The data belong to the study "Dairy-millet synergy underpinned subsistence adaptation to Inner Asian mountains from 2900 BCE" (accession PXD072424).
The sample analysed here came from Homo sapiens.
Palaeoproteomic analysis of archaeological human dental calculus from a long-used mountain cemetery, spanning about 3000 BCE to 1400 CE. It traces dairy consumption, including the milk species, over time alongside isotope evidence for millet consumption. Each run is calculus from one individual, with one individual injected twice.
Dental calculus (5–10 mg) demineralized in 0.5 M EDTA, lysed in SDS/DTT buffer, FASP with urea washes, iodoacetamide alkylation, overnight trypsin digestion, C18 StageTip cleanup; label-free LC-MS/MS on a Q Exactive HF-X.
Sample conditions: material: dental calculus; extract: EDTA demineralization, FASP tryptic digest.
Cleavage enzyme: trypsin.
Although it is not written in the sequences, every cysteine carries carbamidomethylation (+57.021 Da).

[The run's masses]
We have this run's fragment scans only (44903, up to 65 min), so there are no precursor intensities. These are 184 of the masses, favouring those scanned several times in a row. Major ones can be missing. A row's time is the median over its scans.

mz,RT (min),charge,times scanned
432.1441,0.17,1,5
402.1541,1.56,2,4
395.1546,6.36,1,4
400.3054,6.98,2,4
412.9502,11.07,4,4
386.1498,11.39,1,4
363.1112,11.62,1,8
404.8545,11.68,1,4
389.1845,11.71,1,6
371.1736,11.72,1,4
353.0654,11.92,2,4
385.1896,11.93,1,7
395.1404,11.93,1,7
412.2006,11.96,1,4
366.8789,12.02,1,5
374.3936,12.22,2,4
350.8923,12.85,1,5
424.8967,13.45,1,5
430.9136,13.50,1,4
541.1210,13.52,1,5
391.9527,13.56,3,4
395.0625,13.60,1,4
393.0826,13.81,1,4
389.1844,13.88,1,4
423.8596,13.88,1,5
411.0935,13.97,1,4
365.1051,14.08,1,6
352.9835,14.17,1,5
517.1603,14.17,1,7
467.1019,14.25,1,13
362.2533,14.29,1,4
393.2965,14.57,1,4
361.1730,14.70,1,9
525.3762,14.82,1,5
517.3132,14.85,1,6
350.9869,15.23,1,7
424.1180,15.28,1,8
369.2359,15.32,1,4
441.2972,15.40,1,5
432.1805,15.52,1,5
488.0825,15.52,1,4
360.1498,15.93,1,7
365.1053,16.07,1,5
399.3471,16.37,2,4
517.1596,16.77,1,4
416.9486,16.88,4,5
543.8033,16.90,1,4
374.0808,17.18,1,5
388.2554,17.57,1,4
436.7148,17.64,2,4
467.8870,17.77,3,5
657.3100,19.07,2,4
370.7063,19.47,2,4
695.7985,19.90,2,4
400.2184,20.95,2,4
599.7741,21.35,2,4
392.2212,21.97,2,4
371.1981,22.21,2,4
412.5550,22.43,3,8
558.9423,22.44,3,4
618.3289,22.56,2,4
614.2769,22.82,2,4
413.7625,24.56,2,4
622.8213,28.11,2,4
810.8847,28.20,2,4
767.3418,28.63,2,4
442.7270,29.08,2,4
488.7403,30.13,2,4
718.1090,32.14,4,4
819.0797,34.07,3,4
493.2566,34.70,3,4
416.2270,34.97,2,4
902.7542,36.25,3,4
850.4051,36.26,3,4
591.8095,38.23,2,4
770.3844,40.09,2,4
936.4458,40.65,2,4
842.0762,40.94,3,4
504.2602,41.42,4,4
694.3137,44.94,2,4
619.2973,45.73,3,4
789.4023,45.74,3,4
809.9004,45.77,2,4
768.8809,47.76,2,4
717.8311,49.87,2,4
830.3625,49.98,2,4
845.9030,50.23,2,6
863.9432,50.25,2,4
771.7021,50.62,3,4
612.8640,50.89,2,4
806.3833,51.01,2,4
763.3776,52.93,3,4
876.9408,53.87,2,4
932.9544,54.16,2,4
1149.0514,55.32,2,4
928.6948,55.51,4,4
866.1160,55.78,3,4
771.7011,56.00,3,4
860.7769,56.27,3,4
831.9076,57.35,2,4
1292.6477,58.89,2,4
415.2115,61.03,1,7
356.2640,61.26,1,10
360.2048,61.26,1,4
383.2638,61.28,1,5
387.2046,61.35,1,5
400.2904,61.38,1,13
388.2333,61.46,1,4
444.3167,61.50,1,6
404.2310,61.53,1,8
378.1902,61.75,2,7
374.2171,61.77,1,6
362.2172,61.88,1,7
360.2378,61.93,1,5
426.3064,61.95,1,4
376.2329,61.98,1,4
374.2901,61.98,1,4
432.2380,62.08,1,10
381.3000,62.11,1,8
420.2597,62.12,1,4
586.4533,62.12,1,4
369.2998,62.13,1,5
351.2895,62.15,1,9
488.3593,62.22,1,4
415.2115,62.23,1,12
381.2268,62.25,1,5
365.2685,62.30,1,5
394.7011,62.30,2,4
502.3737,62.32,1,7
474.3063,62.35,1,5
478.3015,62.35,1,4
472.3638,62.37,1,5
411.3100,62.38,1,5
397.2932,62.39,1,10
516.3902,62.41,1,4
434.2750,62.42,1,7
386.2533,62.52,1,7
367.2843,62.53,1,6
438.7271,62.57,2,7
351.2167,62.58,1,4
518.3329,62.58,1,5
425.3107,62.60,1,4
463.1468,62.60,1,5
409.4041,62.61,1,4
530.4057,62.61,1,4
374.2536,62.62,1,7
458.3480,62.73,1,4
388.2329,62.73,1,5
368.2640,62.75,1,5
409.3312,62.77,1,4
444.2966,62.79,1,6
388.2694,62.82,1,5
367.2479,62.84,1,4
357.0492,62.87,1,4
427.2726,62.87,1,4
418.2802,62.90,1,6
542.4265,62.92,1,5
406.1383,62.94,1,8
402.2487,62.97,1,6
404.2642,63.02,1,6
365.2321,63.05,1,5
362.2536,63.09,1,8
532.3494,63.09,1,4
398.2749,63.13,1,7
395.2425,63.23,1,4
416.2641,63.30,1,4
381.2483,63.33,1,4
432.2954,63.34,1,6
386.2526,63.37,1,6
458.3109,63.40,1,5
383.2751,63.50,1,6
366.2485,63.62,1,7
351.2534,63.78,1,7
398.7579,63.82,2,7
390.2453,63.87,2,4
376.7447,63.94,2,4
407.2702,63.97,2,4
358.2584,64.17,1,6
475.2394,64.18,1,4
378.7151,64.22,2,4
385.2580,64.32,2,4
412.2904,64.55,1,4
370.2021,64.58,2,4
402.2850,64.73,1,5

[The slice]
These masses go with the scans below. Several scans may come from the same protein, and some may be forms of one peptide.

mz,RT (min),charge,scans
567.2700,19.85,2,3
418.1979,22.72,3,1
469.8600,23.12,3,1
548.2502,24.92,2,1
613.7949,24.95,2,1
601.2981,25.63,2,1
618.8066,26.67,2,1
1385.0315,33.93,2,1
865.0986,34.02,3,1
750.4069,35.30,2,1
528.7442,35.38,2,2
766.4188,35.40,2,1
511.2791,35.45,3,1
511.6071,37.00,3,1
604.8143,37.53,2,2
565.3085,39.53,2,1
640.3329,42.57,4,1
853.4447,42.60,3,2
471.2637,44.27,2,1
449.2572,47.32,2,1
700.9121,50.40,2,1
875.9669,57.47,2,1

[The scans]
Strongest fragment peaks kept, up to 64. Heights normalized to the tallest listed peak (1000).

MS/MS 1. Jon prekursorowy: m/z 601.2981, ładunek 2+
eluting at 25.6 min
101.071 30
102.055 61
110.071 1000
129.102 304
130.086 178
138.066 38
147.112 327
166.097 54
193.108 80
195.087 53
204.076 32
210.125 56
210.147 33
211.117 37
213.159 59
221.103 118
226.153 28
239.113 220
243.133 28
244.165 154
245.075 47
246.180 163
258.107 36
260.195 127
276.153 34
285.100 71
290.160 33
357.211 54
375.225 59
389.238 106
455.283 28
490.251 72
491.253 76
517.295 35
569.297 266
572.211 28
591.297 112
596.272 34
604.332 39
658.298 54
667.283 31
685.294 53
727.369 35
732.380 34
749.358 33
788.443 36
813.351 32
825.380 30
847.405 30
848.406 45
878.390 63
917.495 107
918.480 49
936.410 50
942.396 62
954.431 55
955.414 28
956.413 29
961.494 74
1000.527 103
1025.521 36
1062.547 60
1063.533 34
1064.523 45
Likeliest peptide: HM[Oxidation]EASLQELK
Match confidence: 99%
Fragment annotation:
| m/z | ion |
|---|---|
| 147.112 | y1 +K |
| 260.195 | y2 +L |
| 389.238 | y3 +E |
| 517.295 | y4 +Q |
| 788.443 | y7 +ASL |
| 917.495 | y8 +E |
| 1064.523 | y9 +M[Oxidation] |
| 285.100 | b2 +HM[Oxidation] |
| 572.211 | b5 +EAS |
| 685.294 | b6 +L |
| 813.351 | b7 +Q |
| 942.396 | b8 +E |
| 129.102 | y1-H2O |
| 130.086 | y1-NH3 |
| 1000.527 | y9-CH4SO |
| 221.103 | b2-CH4SO |
| 667.283 | b6-H2O |
| 749.358 | b7-CH4SO |
| 878.390 | b8-CH4SO |
| 569.297 | parent-CH4SO^2 |
| 243.133 | internal EL |
| 258.107 | internal QE |
| 101.071 | immonium Q |
| 102.055 | immonium E |
| 110.071 | immonium H |

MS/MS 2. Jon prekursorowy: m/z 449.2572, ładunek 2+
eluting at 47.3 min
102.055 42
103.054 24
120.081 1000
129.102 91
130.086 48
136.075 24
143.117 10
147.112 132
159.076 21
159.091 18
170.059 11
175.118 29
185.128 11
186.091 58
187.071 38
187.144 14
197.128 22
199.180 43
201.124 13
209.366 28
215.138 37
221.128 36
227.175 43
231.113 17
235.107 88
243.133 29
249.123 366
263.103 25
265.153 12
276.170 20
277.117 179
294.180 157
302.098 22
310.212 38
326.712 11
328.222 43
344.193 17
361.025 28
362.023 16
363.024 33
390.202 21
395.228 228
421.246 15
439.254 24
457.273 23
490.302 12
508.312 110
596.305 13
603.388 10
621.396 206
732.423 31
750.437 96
Likeliest peptide: FEIKITF
Match confidence: 90%
Fragment annotation:
| m/z | ion |
|---|---|
| 508.312 | y4 |
| 621.396 | y5 +I |
| 750.437 | y6 +E |
| 277.117 | b2 +FE |
| 390.202 | b3 +I |
| 732.423 | b6 +KIT |
| 490.302 | y4-H2O |
| 603.388 | y5-H2O |
| 249.123 | a2 |
| 187.144 | internal IT-CO |
| 197.128 | internal IT-H2O |
| 215.138 | internal IT |
| 243.133 | internal EI |
| 102.055 | immonium E |
| 120.081 | immonium F |

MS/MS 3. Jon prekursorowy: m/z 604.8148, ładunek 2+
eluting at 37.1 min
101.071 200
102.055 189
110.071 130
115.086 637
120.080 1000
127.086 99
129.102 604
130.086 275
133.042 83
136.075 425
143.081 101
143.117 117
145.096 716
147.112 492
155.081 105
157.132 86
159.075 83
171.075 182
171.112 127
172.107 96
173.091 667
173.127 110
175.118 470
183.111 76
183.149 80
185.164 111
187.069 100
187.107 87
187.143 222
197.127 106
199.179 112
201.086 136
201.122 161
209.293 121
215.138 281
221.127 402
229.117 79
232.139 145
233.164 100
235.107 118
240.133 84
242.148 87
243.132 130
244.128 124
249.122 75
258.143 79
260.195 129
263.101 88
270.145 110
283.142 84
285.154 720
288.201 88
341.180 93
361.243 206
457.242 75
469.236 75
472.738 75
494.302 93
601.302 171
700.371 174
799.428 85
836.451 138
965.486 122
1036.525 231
Likeliest peptide: TAAENDFVTLK
Match confidence: 99%
Fragment annotation:
| m/z | ion |
|---|---|
| 147.112 | y1 +K |
| 260.195 | y2 +L |
| 361.243 | y3 +T |
| 836.451 | y7 |
| 965.486 | y8 +E |
| 1036.525 | y9 +A |
| 173.091 | b2 +TA |
| 244.128 | b3 +A |
| 129.102 | y1-H2O |
| 130.086 | y1-NH3 |
| 155.081 | b2-H2O |
| 145.096 | a2 |
| 102.055 | immonium E |
| 120.080 | immonium F |

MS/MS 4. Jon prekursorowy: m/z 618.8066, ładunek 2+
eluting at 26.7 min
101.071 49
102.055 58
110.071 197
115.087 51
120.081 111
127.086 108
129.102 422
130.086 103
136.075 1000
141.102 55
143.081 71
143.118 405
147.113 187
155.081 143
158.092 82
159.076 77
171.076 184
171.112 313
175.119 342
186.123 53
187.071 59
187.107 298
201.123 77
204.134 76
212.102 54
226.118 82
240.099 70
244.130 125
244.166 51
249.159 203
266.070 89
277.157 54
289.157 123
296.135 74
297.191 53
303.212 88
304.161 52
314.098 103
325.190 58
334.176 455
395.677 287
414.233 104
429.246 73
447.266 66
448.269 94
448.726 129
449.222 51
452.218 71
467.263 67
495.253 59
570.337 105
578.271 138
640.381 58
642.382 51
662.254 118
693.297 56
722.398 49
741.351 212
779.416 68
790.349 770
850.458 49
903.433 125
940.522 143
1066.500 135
Likeliest peptide: AVYLPN[Deamidated]CDRK
Match confidence: 99%
Fragment annotation:
| m/z | ion |
|---|---|
| 147.113 | y1 +K |
| 303.212 | y2 +R |
| 578.271 | y4 +CD |
| 693.297 | y5 +N[Deamidated] |
| 790.349 | y6 +P |
| 395.677 | y6^2 |
| 903.433 | y7 +L |
| 452.218 | y7^2 |
| 1066.500 | y8 +Y |
| 171.112 | b2 +AV |
| 334.176 | b3 +Y |
| 129.102 | y1-H2O |
| 130.086 | y1-NH3 |
| 429.246 | b4-H2O |
| 143.118 | a2 |
| 249.159 | internal YL-CO |
| 277.157 | internal YL |
| 136.075 | immonium Y |

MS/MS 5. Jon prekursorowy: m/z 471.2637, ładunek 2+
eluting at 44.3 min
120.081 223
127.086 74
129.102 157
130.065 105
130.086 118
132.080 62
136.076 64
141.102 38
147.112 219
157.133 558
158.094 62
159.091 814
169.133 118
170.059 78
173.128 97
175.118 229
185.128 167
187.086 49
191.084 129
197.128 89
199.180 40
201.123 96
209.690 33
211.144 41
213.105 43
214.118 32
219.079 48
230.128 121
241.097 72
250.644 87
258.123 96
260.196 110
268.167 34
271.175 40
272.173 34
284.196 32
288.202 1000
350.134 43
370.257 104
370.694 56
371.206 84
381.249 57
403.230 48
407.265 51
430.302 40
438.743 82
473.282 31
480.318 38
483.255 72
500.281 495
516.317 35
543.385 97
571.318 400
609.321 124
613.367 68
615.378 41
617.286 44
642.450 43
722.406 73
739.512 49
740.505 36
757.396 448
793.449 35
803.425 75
Likeliest peptide: ALWAPDLR
Match confidence: 99%
Fragment annotation:
| m/z | ion |
|---|---|
| 175.118 | y1 +R |
| 288.202 | y2 +L |
| 403.230 | y3 +D |
| 500.281 | y4 +P |
| 250.644 | y4^2 |
| 571.318 | y5 +A |
| 757.396 | y6 +W |
| 185.128 | b2 +AL |
| 371.206 | b3 +W |
| 158.094 | y1-NH3 |
| 271.175 | y2-NH3 |
| 483.255 | y4-NH3 |
| 157.133 | a2 |
| 230.128 | internal WA-CO |
| 258.123 | internal WA |
| 159.091 | immonium W |

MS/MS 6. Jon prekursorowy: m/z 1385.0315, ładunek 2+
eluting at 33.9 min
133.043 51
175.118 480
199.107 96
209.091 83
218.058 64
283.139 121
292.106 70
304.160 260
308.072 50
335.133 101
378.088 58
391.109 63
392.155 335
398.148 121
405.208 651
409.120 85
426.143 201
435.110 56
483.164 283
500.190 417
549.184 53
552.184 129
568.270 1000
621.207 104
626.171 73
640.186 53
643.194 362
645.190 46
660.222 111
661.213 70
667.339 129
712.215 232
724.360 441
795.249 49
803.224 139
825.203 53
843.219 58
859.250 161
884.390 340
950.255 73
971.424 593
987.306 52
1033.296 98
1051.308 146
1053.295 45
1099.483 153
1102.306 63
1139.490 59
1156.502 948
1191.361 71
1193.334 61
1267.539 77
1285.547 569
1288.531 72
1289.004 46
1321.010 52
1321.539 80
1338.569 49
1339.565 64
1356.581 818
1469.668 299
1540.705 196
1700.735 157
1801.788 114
Likeliest peptide: EPGCGCCM[Oxidation]TCALAEGQSCGVYTER
Match confidence: 99%
Fragment annotation:
| m/z | ion |
|---|---|
| 175.118 | y1 +R |
| 304.160 | y2 +E |
| 405.208 | y3 +T |
| 568.270 | y4 +Y |
| 667.339 | y5 +V |
| 724.360 | y6 +G |
| 884.390 | y7 +C |
| 971.424 | y8 +S |
| 1099.483 | y9 +Q |
| 1156.502 | y10 +G |
| 1285.547 | y11 +E |
| 1356.581 | y12 +A |
| 1469.668 | y13 +L |
| 1540.705 | y14 +A |
| 1700.735 | y15 +C |
| 1801.788 | y16 +T |
| 661.213 | b6 |
| 1267.539 | y11-H2O |
| 1338.569 | y12-H2O |
| 1339.565 | y12-NH3 |
| 209.091 | b2-H2O |
| 426.143 | b4-H2O |
| 483.164 | b5-H2O |
| 643.194 | b6-H2O |
| 803.224 | b7-H2O |
| 950.255 | b8-H2O |
| 1051.308 | b9-H2O |
| 199.107 | a2 |
| 218.058 | internal GC |
| 308.072 | internal CM[Oxidation] |
| 378.088 | internal CGC |
| 391.109 | internal CM[Oxidation]T-H2O |
| 409.120 | internal CM[Oxidation]T |
| 435.110 | internal GCGC |
| 133.043 | immonium C(cam) |

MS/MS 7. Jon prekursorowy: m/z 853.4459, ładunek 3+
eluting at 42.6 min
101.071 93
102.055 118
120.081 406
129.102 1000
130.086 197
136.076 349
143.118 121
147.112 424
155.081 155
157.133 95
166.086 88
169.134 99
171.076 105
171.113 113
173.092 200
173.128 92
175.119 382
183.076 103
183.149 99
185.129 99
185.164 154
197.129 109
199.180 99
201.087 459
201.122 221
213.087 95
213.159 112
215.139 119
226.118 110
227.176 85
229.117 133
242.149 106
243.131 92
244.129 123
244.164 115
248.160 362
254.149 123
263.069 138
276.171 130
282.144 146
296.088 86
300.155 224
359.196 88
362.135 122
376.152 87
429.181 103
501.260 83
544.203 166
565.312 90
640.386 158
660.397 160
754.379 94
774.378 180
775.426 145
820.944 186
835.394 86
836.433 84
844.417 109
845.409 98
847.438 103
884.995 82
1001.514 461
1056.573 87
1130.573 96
Likeliest peptide: EAVM[Oxidation]DINKPGPLFKPEN[Deamidated]GLLETK selected as M+1
Match confidence: 75%
Alternatives: EAVM[Oxidation]DIN[Deamidated]KPGPLFKPEN[Deamidated]GLLETK - 15%
A deamidated peptide is hard to tell from a heavier isotope of the unmodified one.
Fragment annotation (first sequence):
| m/z | ion |
|---|---|
| 147.112 | y1 +K |
| 248.160 | y2 +T |
| 660.397 | y6 |
| 775.426 | y7 +N[Deamidated] |
| 1001.514 | y9 +PE |
| 501.260 | y9^2 |
| 565.312 | y10^2 +K |
| 820.944 | y15^2 |
| 884.995 | y16^2 +K |
| 201.087 | b2 +EA |
| 300.155 | b3 +V |
| 129.102 | y1-H2O |
| 130.086 | y1-NH3 |
| 359.196 | y3-H2O |
| 183.076 | b2-H2O |
| 282.144 | b3-H2O |
| 429.181 | b4-H2O |
| 544.203 | b5-H2O |
| 102.055 | a1 |
| 173.092 | a2 |
| 847.438 | parent-NH3^3 |
| 143.118 | internal AV-CO |
| 155.081 | internal PG |
| 171.113 | internal AV |
| 199.180 | internal LL-CO |
| 201.122 | internal DI-CO |
| 227.176 | internal LL |
| 229.117 | internal DI |
| 263.069 | internal M[Oxidation]D |
| 276.171 | internal FK |
| 362.135 | internal VM[Oxidation]D |
| 376.152 | internal M[Oxidation]DI |
| 120.081 | immonium F |

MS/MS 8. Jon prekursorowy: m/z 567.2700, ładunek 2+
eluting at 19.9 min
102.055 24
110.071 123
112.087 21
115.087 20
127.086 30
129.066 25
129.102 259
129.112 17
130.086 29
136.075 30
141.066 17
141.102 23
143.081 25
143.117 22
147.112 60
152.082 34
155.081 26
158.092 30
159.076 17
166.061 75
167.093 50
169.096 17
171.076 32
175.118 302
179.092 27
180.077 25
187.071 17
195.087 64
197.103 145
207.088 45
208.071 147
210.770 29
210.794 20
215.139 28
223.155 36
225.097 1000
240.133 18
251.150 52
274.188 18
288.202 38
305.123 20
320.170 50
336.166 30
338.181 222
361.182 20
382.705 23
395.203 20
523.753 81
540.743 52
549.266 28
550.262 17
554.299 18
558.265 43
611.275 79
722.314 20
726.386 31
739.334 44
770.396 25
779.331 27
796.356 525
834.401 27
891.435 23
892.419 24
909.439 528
Likeliest peptide: SHLGQSYADR
Match confidence: 99%
Fragment annotation:
| m/z | ion |
|---|---|
| 175.118 | y1 +R |
| 361.182 | y3 +AD |
| 611.275 | y5 +SY |
| 739.334 | y6 +Q |
| 796.356 | y7 +G |
| 909.439 | y8 +L |
| 523.753 | y9^2 +H |
| 225.097 | b2 +SH |
| 338.181 | b3 +L |
| 395.203 | b4 +G |
| 158.092 | y1-NH3 |
| 722.314 | y6-NH3 |
| 779.331 | y7-NH3 |
| 891.435 | y8-H2O |
| 892.419 | y8-NH3 |
| 207.088 | b2-H2O |
| 320.170 | b3-H2O |
| 197.103 | a2 |
| 558.265 | parent-H2O^2 |
| 159.076 | internal AD-CO |
| 187.071 | internal AD |
| 223.155 | internal HL-CO |
| 251.150 | internal HL |
| 110.071 | immonium H |
| 112.087 | immonium R-NH3 |
| 129.112 | immonium R |
| 136.075 | immonium Y |

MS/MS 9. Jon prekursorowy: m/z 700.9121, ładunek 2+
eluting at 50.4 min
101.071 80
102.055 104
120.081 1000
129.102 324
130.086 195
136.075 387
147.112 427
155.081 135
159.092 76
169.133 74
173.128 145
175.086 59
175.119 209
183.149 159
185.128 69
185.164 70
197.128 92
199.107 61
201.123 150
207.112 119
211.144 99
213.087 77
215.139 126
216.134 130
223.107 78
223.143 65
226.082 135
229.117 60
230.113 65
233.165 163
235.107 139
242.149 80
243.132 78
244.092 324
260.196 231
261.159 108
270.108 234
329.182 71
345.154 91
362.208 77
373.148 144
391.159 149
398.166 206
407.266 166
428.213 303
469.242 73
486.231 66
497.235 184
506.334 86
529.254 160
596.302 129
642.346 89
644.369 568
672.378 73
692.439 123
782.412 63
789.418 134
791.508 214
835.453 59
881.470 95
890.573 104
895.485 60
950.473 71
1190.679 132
Likeliest peptide: IPGDQVVSVVFIK
Match confidence: 99%
Fragment annotation:
| m/z | ion |
|---|---|
| 147.112 | y1 +K |
| 260.196 | y2 +I |
| 407.266 | y3 +F |
| 506.334 | y4 +V |
| 692.439 | y6 +SV |
| 791.508 | y7 +V |
| 890.573 | y8 +V |
| 1190.679 | y11 +GDQ |
| 644.369 | y12^2 +P |
| 211.144 | b2 +IP |
| 895.485 | b9 |
| 129.102 | y1-H2O |
| 130.086 | y1-NH3 |
| 183.149 | a2 |
| 270.108 | internal PGD |
| 398.166 | internal PGDQ |
| 497.235 | internal PGDQV |
| 596.302 | internal PGDQVV |
| 101.071 | immonium Q |
| 120.081 | immonium F |

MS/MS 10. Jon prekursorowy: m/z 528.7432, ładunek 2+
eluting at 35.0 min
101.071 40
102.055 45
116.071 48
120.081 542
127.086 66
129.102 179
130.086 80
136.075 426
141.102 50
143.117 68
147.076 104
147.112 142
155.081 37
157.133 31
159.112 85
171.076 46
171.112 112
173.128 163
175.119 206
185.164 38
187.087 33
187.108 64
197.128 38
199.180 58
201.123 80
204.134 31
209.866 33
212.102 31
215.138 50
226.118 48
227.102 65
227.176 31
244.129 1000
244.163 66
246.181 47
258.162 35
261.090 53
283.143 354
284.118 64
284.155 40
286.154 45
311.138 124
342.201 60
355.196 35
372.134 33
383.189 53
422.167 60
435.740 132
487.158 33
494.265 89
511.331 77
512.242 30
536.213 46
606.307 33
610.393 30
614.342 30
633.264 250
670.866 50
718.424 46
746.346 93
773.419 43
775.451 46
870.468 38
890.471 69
Likeliest peptide: FYLPNCN[Deamidated]K
Match confidence: 95%
Alternatives: FYLPN[Deamidated]CNK - 5%
These differ only in where the modification sits.
Fragment annotation (first sequence):
| m/z | ion |
|---|---|
| 147.112 | y1 +K |
| 422.167 | y3 +CN[Deamidated] |
| 536.213 | y4 +N |
| 633.264 | y5 +P |
| 746.346 | y6 +L |
| 311.138 | b2 +FY |
| 129.102 | y1-H2O |
| 130.086 | y1-NH3 |
| 244.129 | y2-H2O |
| 283.143 | a2 |
| 372.134 | internal PNC |
| 487.158 | internal PNCN[Deamidated] |
| 120.081 | immonium F |
| 136.075 | immonium Y |

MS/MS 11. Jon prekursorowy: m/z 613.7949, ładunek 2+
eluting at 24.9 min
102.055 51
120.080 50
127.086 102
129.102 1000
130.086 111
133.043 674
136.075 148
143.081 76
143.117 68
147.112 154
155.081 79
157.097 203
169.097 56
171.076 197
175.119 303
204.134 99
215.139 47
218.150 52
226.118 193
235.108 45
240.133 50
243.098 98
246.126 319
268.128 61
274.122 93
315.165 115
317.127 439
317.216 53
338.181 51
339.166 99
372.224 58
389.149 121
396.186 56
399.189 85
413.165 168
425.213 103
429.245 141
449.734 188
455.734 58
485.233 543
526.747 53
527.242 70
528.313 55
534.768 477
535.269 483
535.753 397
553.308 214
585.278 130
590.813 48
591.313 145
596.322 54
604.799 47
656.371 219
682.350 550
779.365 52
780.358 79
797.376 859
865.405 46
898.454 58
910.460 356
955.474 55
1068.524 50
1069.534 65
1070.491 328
Likeliest peptide: GVCLN[Deamidated]EKSYR
Match confidence: 99%
Fragment annotation:
| m/z | ion |
|---|---|
| 175.119 | y1 +R |
| 338.181 | y2 +Y |
| 425.213 | y3 +S |
| 553.308 | y4 +K |
| 682.350 | y5 +E |
| 797.376 | y6 +N[Deamidated] |
| 399.189 | y6^2 |
| 910.460 | y7 +L |
| 455.734 | y7^2 |
| 1070.491 | y8 +C |
| 535.753 | y8^2 |
| 585.278 | y9^2 +V |
| 157.097 | b2 +GV |
| 317.127 | b3 +C |
| 779.365 | y6-H2O |
| 129.102 | a2 |
| 246.126 | internal CL-CO |
| 274.122 | internal CL |
| 389.149 | internal CLN[Deamidated] |
| 102.055 | immonium E |
| 133.043 | immonium C(cam) |
| 136.075 | immonium Y |

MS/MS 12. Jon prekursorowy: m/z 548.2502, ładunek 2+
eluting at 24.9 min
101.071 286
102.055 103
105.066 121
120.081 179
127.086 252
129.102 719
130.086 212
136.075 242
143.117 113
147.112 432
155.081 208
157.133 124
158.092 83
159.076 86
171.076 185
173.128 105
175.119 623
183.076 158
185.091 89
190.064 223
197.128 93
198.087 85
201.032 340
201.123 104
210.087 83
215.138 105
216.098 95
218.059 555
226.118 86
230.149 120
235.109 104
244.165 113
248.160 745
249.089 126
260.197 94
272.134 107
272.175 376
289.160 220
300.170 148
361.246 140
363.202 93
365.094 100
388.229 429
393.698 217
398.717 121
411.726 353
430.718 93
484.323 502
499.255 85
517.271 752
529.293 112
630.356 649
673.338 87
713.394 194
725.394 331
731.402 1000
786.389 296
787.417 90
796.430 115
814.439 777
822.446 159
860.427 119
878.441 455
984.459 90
Likeliest peptide: GCM[Oxidation]TLEVNR
Match confidence: 99%
Fragment annotation:
| m/z | ion |
|---|---|
| 175.119 | y1 +R |
| 289.160 | y2 +N |
| 388.229 | y3 +V |
| 517.271 | y4 +E |
| 630.356 | y5 +L |
| 731.402 | y6 +T |
| 878.441 | y7 +M[Oxidation] |
| 218.059 | b2 +GC |
| 365.094 | b3 +M[Oxidation] |
| 158.092 | y1-NH3 |
| 272.134 | y2-NH3 |
| 499.255 | y4-H2O |
| 713.394 | y6-H2O |
| 814.439 | y7-CH4SO |
| 860.427 | y7-H2O |
| 430.718 | y7-H2O^2 |
| 190.064 | a2 |
| 102.055 | immonium E |

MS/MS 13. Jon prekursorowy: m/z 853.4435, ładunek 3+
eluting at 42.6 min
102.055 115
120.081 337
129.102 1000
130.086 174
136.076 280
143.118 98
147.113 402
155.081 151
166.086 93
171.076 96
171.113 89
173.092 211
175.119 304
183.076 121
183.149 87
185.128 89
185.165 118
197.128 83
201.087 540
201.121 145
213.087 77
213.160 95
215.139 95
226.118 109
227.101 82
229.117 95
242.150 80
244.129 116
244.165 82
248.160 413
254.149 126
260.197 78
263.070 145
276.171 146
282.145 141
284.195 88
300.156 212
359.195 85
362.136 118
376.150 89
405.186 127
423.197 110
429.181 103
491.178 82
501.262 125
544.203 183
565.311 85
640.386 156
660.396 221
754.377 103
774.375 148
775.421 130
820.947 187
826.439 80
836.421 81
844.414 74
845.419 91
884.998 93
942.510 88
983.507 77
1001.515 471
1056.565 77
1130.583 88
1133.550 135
Likeliest peptide: EAVM[Oxidation]DIN[Deamidated]KPGPLFKPEN[Deamidated]GLLETK
Match confidence: 98%
Fragment annotation:
| m/z | ion |
|---|---|
| 147.113 | y1 +K |
| 248.160 | y2 +T |
| 660.396 | y6 |
| 775.421 | y7 +N[Deamidated] |
| 1001.515 | y9 +PE |
| 501.262 | y9^2 |
| 565.311 | y10^2 +K |
| 820.947 | y15^2 |
| 884.998 | y16^2 +K |
| 942.510 | y17^2 +N[Deamidated] |
| 1056.565 | y19^2 +DI |
| 201.087 | b2 +EA |
| 300.156 | b3 +V |
| 129.102 | y1-H2O |
| 130.086 | y1-NH3 |
| 359.195 | y3-H2O |
| 983.507 | y9-H2O |
| 183.076 | b2-H2O |
| 282.145 | b3-H2O |
| 429.181 | b4-H2O |
| 544.203 | b5-H2O |
| 102.055 | a1 |
| 173.092 | a2 |
| 143.118 | internal AV-CO |
| 155.081 | internal PG |
| 171.113 | internal AV |
| 227.101 | internal PE |
| 229.117 | internal DI |
| 244.129 | internal N[Deamidated]K |
| 263.070 | internal M[Oxidation]D |
| 276.171 | internal FK |
| 284.195 | internal GLL |
| 362.136 | internal VM[Oxidation]D |
| 491.178 | internal M[Oxidation]DIN[Deamidated] |
| 640.386 | internal PGPLFK |
| 120.081 | immonium F |

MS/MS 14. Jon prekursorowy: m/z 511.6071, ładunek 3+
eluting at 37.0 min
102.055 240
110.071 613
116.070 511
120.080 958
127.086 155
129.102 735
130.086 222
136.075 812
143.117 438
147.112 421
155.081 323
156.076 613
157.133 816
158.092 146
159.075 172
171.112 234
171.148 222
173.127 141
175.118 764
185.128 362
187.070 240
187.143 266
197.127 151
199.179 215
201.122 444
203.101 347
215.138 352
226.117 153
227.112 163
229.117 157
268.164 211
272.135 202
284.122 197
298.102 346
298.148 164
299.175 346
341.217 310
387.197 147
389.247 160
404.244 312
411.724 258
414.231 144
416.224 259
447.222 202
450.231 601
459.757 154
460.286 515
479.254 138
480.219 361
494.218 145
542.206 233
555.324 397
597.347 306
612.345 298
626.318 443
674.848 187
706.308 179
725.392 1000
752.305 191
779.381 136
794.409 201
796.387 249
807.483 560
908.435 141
Likeliest peptide: ALPGEQ[Deamidated]Q[Deamidated]PLHALTR
Match confidence: 95%
Fragment annotation:
| m/z | ion |
|---|---|
| 175.118 | y1 +R |
| 389.247 | y3 +LT |
| 460.286 | y4 +A |
| 597.347 | y5 +H |
| 299.175 | y5^2 |
| 807.483 | y7 +PL |
| 404.244 | y7^2 |
| 626.318 | y11^2 |
| 674.848 | y12^2 +P |
| 185.128 | b2 +AL |
| 158.092 | y1-NH3 |
| 459.757 | y8-H2O^2 |
| 450.231 | b5-H2O |
| 157.133 | a2 |
| 268.164 | internal LPG |
| 284.122 | internal PGE |
| 542.206 | internal PGEQ[Deamidated]Q[Deamidated] |
| 102.055 | immonium E |
| 110.071 | immonium H |

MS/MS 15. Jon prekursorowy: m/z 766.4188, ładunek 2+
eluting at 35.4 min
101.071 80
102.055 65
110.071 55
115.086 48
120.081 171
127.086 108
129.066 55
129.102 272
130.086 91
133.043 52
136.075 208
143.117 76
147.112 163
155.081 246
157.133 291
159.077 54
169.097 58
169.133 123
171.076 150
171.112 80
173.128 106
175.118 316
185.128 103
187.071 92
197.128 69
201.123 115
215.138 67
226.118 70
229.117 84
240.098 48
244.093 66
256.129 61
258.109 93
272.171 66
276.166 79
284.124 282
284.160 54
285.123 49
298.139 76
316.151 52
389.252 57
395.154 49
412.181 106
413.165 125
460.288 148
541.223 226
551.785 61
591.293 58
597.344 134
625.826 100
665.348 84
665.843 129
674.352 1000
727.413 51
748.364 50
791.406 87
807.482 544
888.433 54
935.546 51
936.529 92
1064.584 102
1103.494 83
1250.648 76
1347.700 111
Compared with scan 14, this peptide measures about 0.98 Da lighter. Shared peaks include that scan's b2, y1, y3, y4, y5 and y7. Moved by the same mass, divided by the ion's charge: scan 14's y11^2 to 625.826, y12^2 to 674.352.
Likeliest peptide: ALPGEQQ[Deamidated]PLHALTR
Match confidence: 50%
Alternatives: ALPGEQ[Deamidated]QPLHALTR - 50%
These differ only in where the modification sits.
Fragment annotation (first sequence):
| m/z | ion |
|---|---|
| 175.118 | y1 +R |
| 276.166 | y2 +T |
| 389.252 | y3 +L |
| 460.288 | y4 +A |
| 597.344 | y5 +H |
| 807.482 | y7 +PL |
| 936.529 | y8 +Q[Deamidated] |
| 1064.584 | y9 +Q |
| 1250.648 | y11 +GE |
| 625.826 | y11^2 |
| 1347.700 | y12 +P |
| 674.352 | y12^2 |
| 185.128 | b2 +AL |
| 665.348 | y12-H2O^2 |
| 665.843 | y12-NH3^2 |
| 157.133 | a2 |
| 127.086 | internal PG-CO |
| 155.081 | internal PG |
| 159.077 | internal GE-CO |
| 187.071 | internal GE |
| 197.128 | internal LT-H2O |
| 215.138 | internal LT |
| 240.098 | internal EQ-H2O |
| 258.109 | internal EQ |
| 284.124 | internal PGE |
| 412.181 | internal PGEQ |
| 541.223 | internal PGEQQ[Deamidated] |
| 101.071 | immonium Q |
| 102.055 | immonium E |
| 110.071 | immonium H |

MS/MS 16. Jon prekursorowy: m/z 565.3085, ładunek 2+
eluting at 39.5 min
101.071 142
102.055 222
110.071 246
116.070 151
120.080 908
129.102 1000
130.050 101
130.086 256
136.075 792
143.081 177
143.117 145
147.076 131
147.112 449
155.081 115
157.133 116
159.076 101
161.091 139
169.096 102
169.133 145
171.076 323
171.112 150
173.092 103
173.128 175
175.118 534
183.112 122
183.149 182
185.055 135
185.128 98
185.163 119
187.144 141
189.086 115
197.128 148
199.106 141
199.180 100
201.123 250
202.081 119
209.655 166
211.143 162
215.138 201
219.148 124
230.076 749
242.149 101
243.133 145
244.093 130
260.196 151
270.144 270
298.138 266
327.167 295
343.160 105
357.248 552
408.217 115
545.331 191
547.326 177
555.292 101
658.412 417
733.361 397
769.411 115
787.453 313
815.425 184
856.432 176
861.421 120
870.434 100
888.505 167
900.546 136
Likeliest peptide: NN[Deamidated]LELSTPLK
Match confidence: 75%
Alternatives: N[Deamidated]NLELSTPLK - 20%
These differ only in where the modification sits.
Fragment annotation (first sequence):
| m/z | ion |
|---|---|
| 147.112 | y1 +K |
| 260.196 | y2 +L |
| 357.248 | y3 +P |
| 545.331 | y5 +ST |
| 658.412 | y6 +L |
| 787.453 | y7 +E |
| 900.546 | y8 +L |
| 230.076 | b2 +NN[Deamidated] |
| 343.160 | b3 +L |
| 129.102 | y1-H2O |
| 130.086 | y1-NH3 |
| 202.081 | a2 |
| 102.055 | immonium E |

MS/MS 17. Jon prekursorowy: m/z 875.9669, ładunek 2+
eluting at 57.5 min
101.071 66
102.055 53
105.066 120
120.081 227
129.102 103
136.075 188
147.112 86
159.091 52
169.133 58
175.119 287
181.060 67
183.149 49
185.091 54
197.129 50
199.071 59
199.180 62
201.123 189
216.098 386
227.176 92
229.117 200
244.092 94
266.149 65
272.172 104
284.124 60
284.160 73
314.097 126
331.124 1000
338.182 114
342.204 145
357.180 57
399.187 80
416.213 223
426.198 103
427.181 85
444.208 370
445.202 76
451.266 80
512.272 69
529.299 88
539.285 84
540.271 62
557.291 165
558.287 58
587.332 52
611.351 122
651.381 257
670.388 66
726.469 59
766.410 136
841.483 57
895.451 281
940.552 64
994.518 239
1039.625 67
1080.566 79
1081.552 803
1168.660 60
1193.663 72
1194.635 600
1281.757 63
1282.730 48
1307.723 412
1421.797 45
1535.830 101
Likeliest peptide: SQDILLSVEN[Deamidated]TVIYR
Match confidence: 99%
Fragment annotation:
| m/z | ion |
|---|---|
| 175.119 | y1 +R |
| 338.182 | y2 +Y |
| 451.266 | y3 +I |
| 651.381 | y5 +TV |
| 766.410 | y6 +N[Deamidated] |
| 895.451 | y7 +E |
| 994.518 | y8 +V |
| 1081.552 | y9 +S |
| 1194.635 | y10 +L |
| 1307.723 | y11 +L |
| 1535.830 | y13 +DI |
| 216.098 | b2 +SQ |
| 331.124 | b3 +D |
| 444.208 | b4 +I |
| 557.291 | b5 +L |
| 199.071 | b2-NH3 |
| 314.097 | b3-NH3 |
| 426.198 | b4-H2O |
| 427.181 | b4-NH3 |
| 539.285 | b5-H2O |
| 540.271 | b5-NH3 |
| 416.213 | a4 |
| 529.299 | a5 |
| 199.180 | internal IL-CO |
| 201.123 | internal LS |
| 227.176 | internal IL |
| 229.117 | internal DI |
| 244.092 | internal QD |
| 342.204 | internal DIL |
| 357.180 | internal QDI |
| 101.071 | immonium Q |
| 102.055 | immonium E |
| 136.075 | immonium Y |

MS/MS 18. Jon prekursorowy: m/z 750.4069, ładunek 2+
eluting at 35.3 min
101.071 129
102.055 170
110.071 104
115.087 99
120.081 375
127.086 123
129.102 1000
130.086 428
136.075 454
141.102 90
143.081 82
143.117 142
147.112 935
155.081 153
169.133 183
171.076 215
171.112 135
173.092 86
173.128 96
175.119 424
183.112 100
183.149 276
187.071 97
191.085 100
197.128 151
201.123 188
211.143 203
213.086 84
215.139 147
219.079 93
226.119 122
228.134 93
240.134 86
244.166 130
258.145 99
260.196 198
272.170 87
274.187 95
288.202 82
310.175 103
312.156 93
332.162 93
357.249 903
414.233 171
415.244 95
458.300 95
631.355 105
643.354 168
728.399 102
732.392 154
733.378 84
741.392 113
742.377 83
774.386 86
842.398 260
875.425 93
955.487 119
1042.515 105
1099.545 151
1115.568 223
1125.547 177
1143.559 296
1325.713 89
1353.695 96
Likeliest peptide: VN[Deamidated]RN[Deamidated]NLELSTPLK
Match confidence: 60%
Alternatives: VN[Deamidated]RNN[Deamidated]LELSTPLK - 30%
These differ only in where the modification sits.
Fragment annotation (first sequence):
| m/z | ion |
|---|---|
| 147.112 | y1 +K |
| 260.196 | y2 +L |
| 357.249 | y3 +P |
| 458.300 | y4 +T |
| 643.354 | y11^2 |
| 842.398 | b7 |
| 955.487 | b8 +L |
| 1042.515 | b9 +S |
| 1143.559 | b10 +T |
| 1353.695 | b12 +PL |
| 129.102 | y1-H2O |
| 130.086 | y1-NH3 |
| 1125.547 | b10-H2O |
| 1115.568 | a10 |
| 741.392 | parent-H2O^2 |
| 102.055 | immonium E |

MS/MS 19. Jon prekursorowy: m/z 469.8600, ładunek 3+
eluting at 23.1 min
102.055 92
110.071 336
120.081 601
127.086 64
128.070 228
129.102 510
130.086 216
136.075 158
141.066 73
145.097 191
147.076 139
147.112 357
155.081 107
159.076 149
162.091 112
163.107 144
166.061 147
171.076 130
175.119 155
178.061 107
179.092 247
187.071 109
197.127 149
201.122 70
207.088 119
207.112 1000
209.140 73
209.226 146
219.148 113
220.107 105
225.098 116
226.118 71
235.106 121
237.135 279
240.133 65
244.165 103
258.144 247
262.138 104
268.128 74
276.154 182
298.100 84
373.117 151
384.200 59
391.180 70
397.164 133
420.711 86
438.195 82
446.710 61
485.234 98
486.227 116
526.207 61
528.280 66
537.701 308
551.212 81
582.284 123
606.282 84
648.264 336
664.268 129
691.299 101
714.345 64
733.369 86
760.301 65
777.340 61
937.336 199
Likeliest peptide: SFVHCEPCDEK
Match confidence: 99%
Fragment annotation:
| m/z | ion |
|---|---|
| 147.112 | y1 +K |
| 276.154 | y2 +E |
| 391.180 | y3 +D |
| 551.212 | y4 +C |
| 648.264 | y5 +P |
| 937.336 | y7 +CE |
| 537.701 | y8^2 +H |
| 235.106 | b2 +SF |
| 760.301 | b6 |
| 129.102 | y1-H2O |
| 130.086 | y1-NH3 |
| 258.144 | y2-H2O |
| 207.112 | a2 |
| 209.140 | internal VH-CO |
| 237.135 | internal VH |
| 373.117 | internal PCD |
| 384.200 | internal FVH |
| 397.164 | internal VHC |
| 526.207 | internal VHCE |
| 102.055 | immonium E |
| 110.071 | immonium H |
| 120.081 | immonium F |

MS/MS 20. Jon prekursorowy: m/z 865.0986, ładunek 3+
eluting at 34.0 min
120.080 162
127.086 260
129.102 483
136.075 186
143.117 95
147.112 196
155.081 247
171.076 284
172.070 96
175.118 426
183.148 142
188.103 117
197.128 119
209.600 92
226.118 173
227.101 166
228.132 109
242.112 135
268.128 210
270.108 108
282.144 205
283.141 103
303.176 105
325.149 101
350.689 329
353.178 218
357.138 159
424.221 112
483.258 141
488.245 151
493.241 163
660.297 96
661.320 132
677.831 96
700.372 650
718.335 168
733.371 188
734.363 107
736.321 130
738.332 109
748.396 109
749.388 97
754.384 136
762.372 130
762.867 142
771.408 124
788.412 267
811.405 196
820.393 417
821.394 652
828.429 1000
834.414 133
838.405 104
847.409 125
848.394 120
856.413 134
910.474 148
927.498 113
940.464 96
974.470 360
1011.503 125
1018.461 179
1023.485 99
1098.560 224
Likeliest peptide: GEGGPP[Oxidation]GVAGPPGGSGPAGPPGPQGVKGER
Match confidence: 25%
Alternatives: GEGGPPGVAGPPGGSGPAGPP[Oxidation]GPQGVKGER - 5%; GEGGPPGVAGPP[Oxidation]GGSGPAGPPGPQGVKGER - 5%
These differ only in where the modification sits.
Fragment annotation (first sequence):
| m/z | ion |
|---|---|
| 175.118 | y1 +R |
| 927.498 | y9 |
| 1098.560 | y25^2 |
| 738.332 | b9 |
| 910.474 | y9-NH3 |

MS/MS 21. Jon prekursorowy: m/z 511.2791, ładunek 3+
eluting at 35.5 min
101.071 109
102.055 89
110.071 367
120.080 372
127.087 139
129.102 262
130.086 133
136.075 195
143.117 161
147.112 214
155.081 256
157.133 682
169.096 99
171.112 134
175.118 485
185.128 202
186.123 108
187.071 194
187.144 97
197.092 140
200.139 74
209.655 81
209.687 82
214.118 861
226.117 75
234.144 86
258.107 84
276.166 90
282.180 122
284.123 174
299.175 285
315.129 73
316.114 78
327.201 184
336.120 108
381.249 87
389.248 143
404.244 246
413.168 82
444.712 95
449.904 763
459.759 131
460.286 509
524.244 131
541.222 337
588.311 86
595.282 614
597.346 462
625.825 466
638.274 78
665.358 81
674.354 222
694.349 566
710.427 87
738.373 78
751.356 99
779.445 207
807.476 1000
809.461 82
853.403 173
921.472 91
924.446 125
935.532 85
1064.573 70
Against scan 14, the neutral mass is about 0.98 Da lighter. Recurring here: scan 14's b2, y1, y3, y4, y5, y5^2, y7 and y7^2. Moved by the same mass, divided by the ion's charge: scan 14's y11^2 to 625.825, y12^2 to 674.354.
Likeliest peptide: ALPGEQ[Deamidated]QPLHALTR
Match confidence: 85%
Alternatives: ALPGEQQ[Deamidated]PLHALTR - 15%
These differ only in where the modification sits.
Fragment annotation (first sequence):
| m/z | ion |
|---|---|
| 175.118 | y1 +R |
| 276.166 | y2 +T |
| 389.248 | y3 +L |
| 460.286 | y4 +A |
| 597.346 | y5 +H |
| 299.175 | y5^2 |
| 710.427 | y6 +L |
| 807.476 | y7 +P |
| 404.244 | y7^2 |
| 935.532 | y8 +Q |
| 1064.573 | y9 +Q[Deamidated] |
| 625.825 | y11^2 +GE |
| 674.354 | y12^2 +P |
| 449.904 | y12^3 |
| 185.128 | b2 +AL |
| 282.180 | b3 +P |
| 186.123 | y3-H2O^2 |
| 459.759 | y8-NH3^2 |
| 588.311 | y10-H2O^2 |
| 157.133 | a2 |
| 127.087 | internal PG-CO |
| 155.081 | internal PG |
| 187.071 | internal GE |
| 226.117 | internal QP |
| 258.107 | internal Q[Deamidated]Q |
| 284.123 | internal PGE |
| 316.114 | internal GEQ[Deamidated] |
| 413.168 | internal PGEQ[Deamidated] |
| 541.222 | internal PGEQ[Deamidated]Q |
| 638.274 | internal PGEQ[Deamidated]QP |
| 101.071 | immonium Q |
| 102.055 | immonium E |
| 110.071 | immonium H |

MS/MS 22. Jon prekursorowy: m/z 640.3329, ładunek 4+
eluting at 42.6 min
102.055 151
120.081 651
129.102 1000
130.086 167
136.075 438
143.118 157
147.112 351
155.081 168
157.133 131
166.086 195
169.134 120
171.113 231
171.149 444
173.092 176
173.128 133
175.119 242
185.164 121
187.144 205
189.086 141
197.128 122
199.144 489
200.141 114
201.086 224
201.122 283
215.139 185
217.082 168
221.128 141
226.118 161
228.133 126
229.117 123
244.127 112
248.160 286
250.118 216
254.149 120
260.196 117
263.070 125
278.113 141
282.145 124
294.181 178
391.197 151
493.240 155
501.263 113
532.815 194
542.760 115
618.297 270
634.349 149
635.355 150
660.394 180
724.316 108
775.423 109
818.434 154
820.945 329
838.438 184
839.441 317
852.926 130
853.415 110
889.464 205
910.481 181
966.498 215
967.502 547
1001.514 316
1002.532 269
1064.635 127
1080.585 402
Same neutral mass as scan 13, at another charge and at about the same time. Shared peaks include that scan's b2, y1, y2, y6, y7, y9, y9^2 and y15^2.
Likeliest peptide: EAVM[Oxidation]DIN[Deamidated]KPGPLFKPEN[Deamidated]GLLETK
Match confidence: 60%
Alternatives: EAVMDIN[Deamidated]KP[Oxidation]GPLFKPEN[Deamidated]GLLETK - 20%; EAVM[Oxidation]DINKPGPLFKPEN[Deamidated]GLLETK selected as M+1 - 5%
Fragment annotation (first sequence):
| m/z | ion |
|---|---|
| 147.112 | y1 +K |
| 248.160 | y2 +T |
| 660.394 | y6 |
| 775.423 | y7 +N[Deamidated] |
| 1001.514 | y9 +PE |
| 501.263 | y9^2 |
| 820.945 | y15^2 |
| 201.086 | b2 +EA |
| 129.102 | y1-H2O |
| 130.086 | y1-NH3 |
| 282.145 | b3-H2O |
| 102.055 | a1 |
| 173.092 | a2 |
| 120.081 | immonium F |

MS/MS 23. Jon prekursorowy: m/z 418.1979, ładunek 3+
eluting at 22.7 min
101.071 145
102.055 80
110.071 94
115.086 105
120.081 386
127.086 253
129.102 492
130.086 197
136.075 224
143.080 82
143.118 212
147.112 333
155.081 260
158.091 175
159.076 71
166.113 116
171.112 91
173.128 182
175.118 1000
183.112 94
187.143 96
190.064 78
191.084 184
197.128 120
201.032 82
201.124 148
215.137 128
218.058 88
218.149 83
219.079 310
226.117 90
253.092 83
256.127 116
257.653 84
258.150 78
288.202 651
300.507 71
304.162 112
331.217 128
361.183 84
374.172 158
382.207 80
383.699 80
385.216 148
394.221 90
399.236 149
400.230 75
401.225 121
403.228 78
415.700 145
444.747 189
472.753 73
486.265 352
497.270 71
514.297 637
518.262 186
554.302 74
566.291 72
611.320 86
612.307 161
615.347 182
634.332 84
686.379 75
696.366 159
Likeliest peptide: GCM[Oxidation]TLEVN[Deamidated]RR
Match confidence: 98%
Fragment annotation:
| m/z | ion |
|---|---|
| 175.118 | y1 +R |
| 331.217 | y2 +R |
| 166.113 | y2^2 |
| 394.221 | y6^2 |
| 444.747 | y7^2 +T |
| 518.262 | y8^2 +M[Oxidation] |
| 218.058 | b2 +GC |
| 158.091 | y1-NH3 |
| 385.216 | y6-H2O^2 |
| 486.265 | y8-CH4SO^2 |
| 190.064 | a2 |
| 102.055 | immonium E |

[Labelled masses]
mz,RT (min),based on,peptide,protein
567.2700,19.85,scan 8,SHLGQSYADR,COL3A1
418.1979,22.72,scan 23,GCM[Oxidation]TLEVN[Deamidated]RR,GAS6
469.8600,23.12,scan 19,SFVHCEPCDEK,IGFBP5
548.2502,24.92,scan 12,GCM[Oxidation]TLEVNR,GAS6
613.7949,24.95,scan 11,GVCLN[Deamidated]EKSYR,IGFBP5
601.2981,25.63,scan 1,HM[Oxidation]EASLQELK,IGFBP5
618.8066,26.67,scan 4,AVYLPN[Deamidated]CDRK,IGFBP5
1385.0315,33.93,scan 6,EPGCGCCM[Oxidation]TCALAEGQSCGVYTER,IGFBP5
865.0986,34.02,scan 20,GEGGPP[Oxidation]GVAGPPGGSGPAGPPGPQGVKGER (only a guess),"COL3A1, if the peptide is right"
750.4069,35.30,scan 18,VN[Deamidated]RN[Deamidated]NLELSTPLK (site uncertain),PROS1
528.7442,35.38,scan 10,FYLPNCN[Deamidated]K (site uncertain),IGFBP1
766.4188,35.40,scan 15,ALPGEQQ[Deamidated]PLHALTR (site uncertain),IGFBP1
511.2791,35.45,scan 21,ALPGEQ[Deamidated]QPLHALTR (site uncertain),IGFBP1
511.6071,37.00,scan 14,ALPGEQ[Deamidated]Q[Deamidated]PLHALTR,IGFBP1
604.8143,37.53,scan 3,TAAENDFVTLK,"KRT2 (or a close relative), a contaminant"
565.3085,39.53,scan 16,NN[Deamidated]LELSTPLK (site uncertain),PROS1
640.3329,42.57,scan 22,EAVM[Oxidation]DIN[Deamidated]KPGPLFKPEN[Deamidated]GLLETK (modification uncertain),PROS1
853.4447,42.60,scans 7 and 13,EAVM[Oxidation]DIN[Deamidated]KPGPLFKPEN[Deamidated]GLLETK,PROS1
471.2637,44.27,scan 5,ALWAPDLR,GAS6
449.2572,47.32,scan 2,FEIKITF,HSPG2
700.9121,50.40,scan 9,IPGDQVVSVVFIK,HSPG2
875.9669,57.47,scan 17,SQDILLSVEN[Deamidated]TVIYR,PROS1

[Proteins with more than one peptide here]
- Scans 1, 4, 6, 11 and 19: 5 peptides of Insulin-like growth factor-binding protein 5 (IGFBP5, P24593). These scans cover residues 23-33, 50-73, 98-107, 195-204 and 213-222 of its 272 residues.
- Scans 2 and 9: 2 peptides of Basement membrane-specific heparan sulfate proteoglycan core protein (HSPG2, P98160). These scans cover residues 126-138 and 3686-3692 of its 4391 residues.
- Scans 5, 12 and 23: 3 peptides of Growth arrest-specific protein 6 (GAS6, Q14393). These scans cover residues 524-531 and 642-651 of its 678 residues.
- Scans 7, 13, 16, 17, 18 and 22: 4 peptides of Vitamin K-dependent protein S (PROS1, P07225). These scans cover residues 402-424, 547-561 and 579-591 of its 676 residues.
- Scans 10, 14, 15 and 21: 2 peptides of Insulin-like growth factor-binding protein 1 (IGFBP1, P08833). These scans cover residues 86-99 and 201-208 of its 259 residues.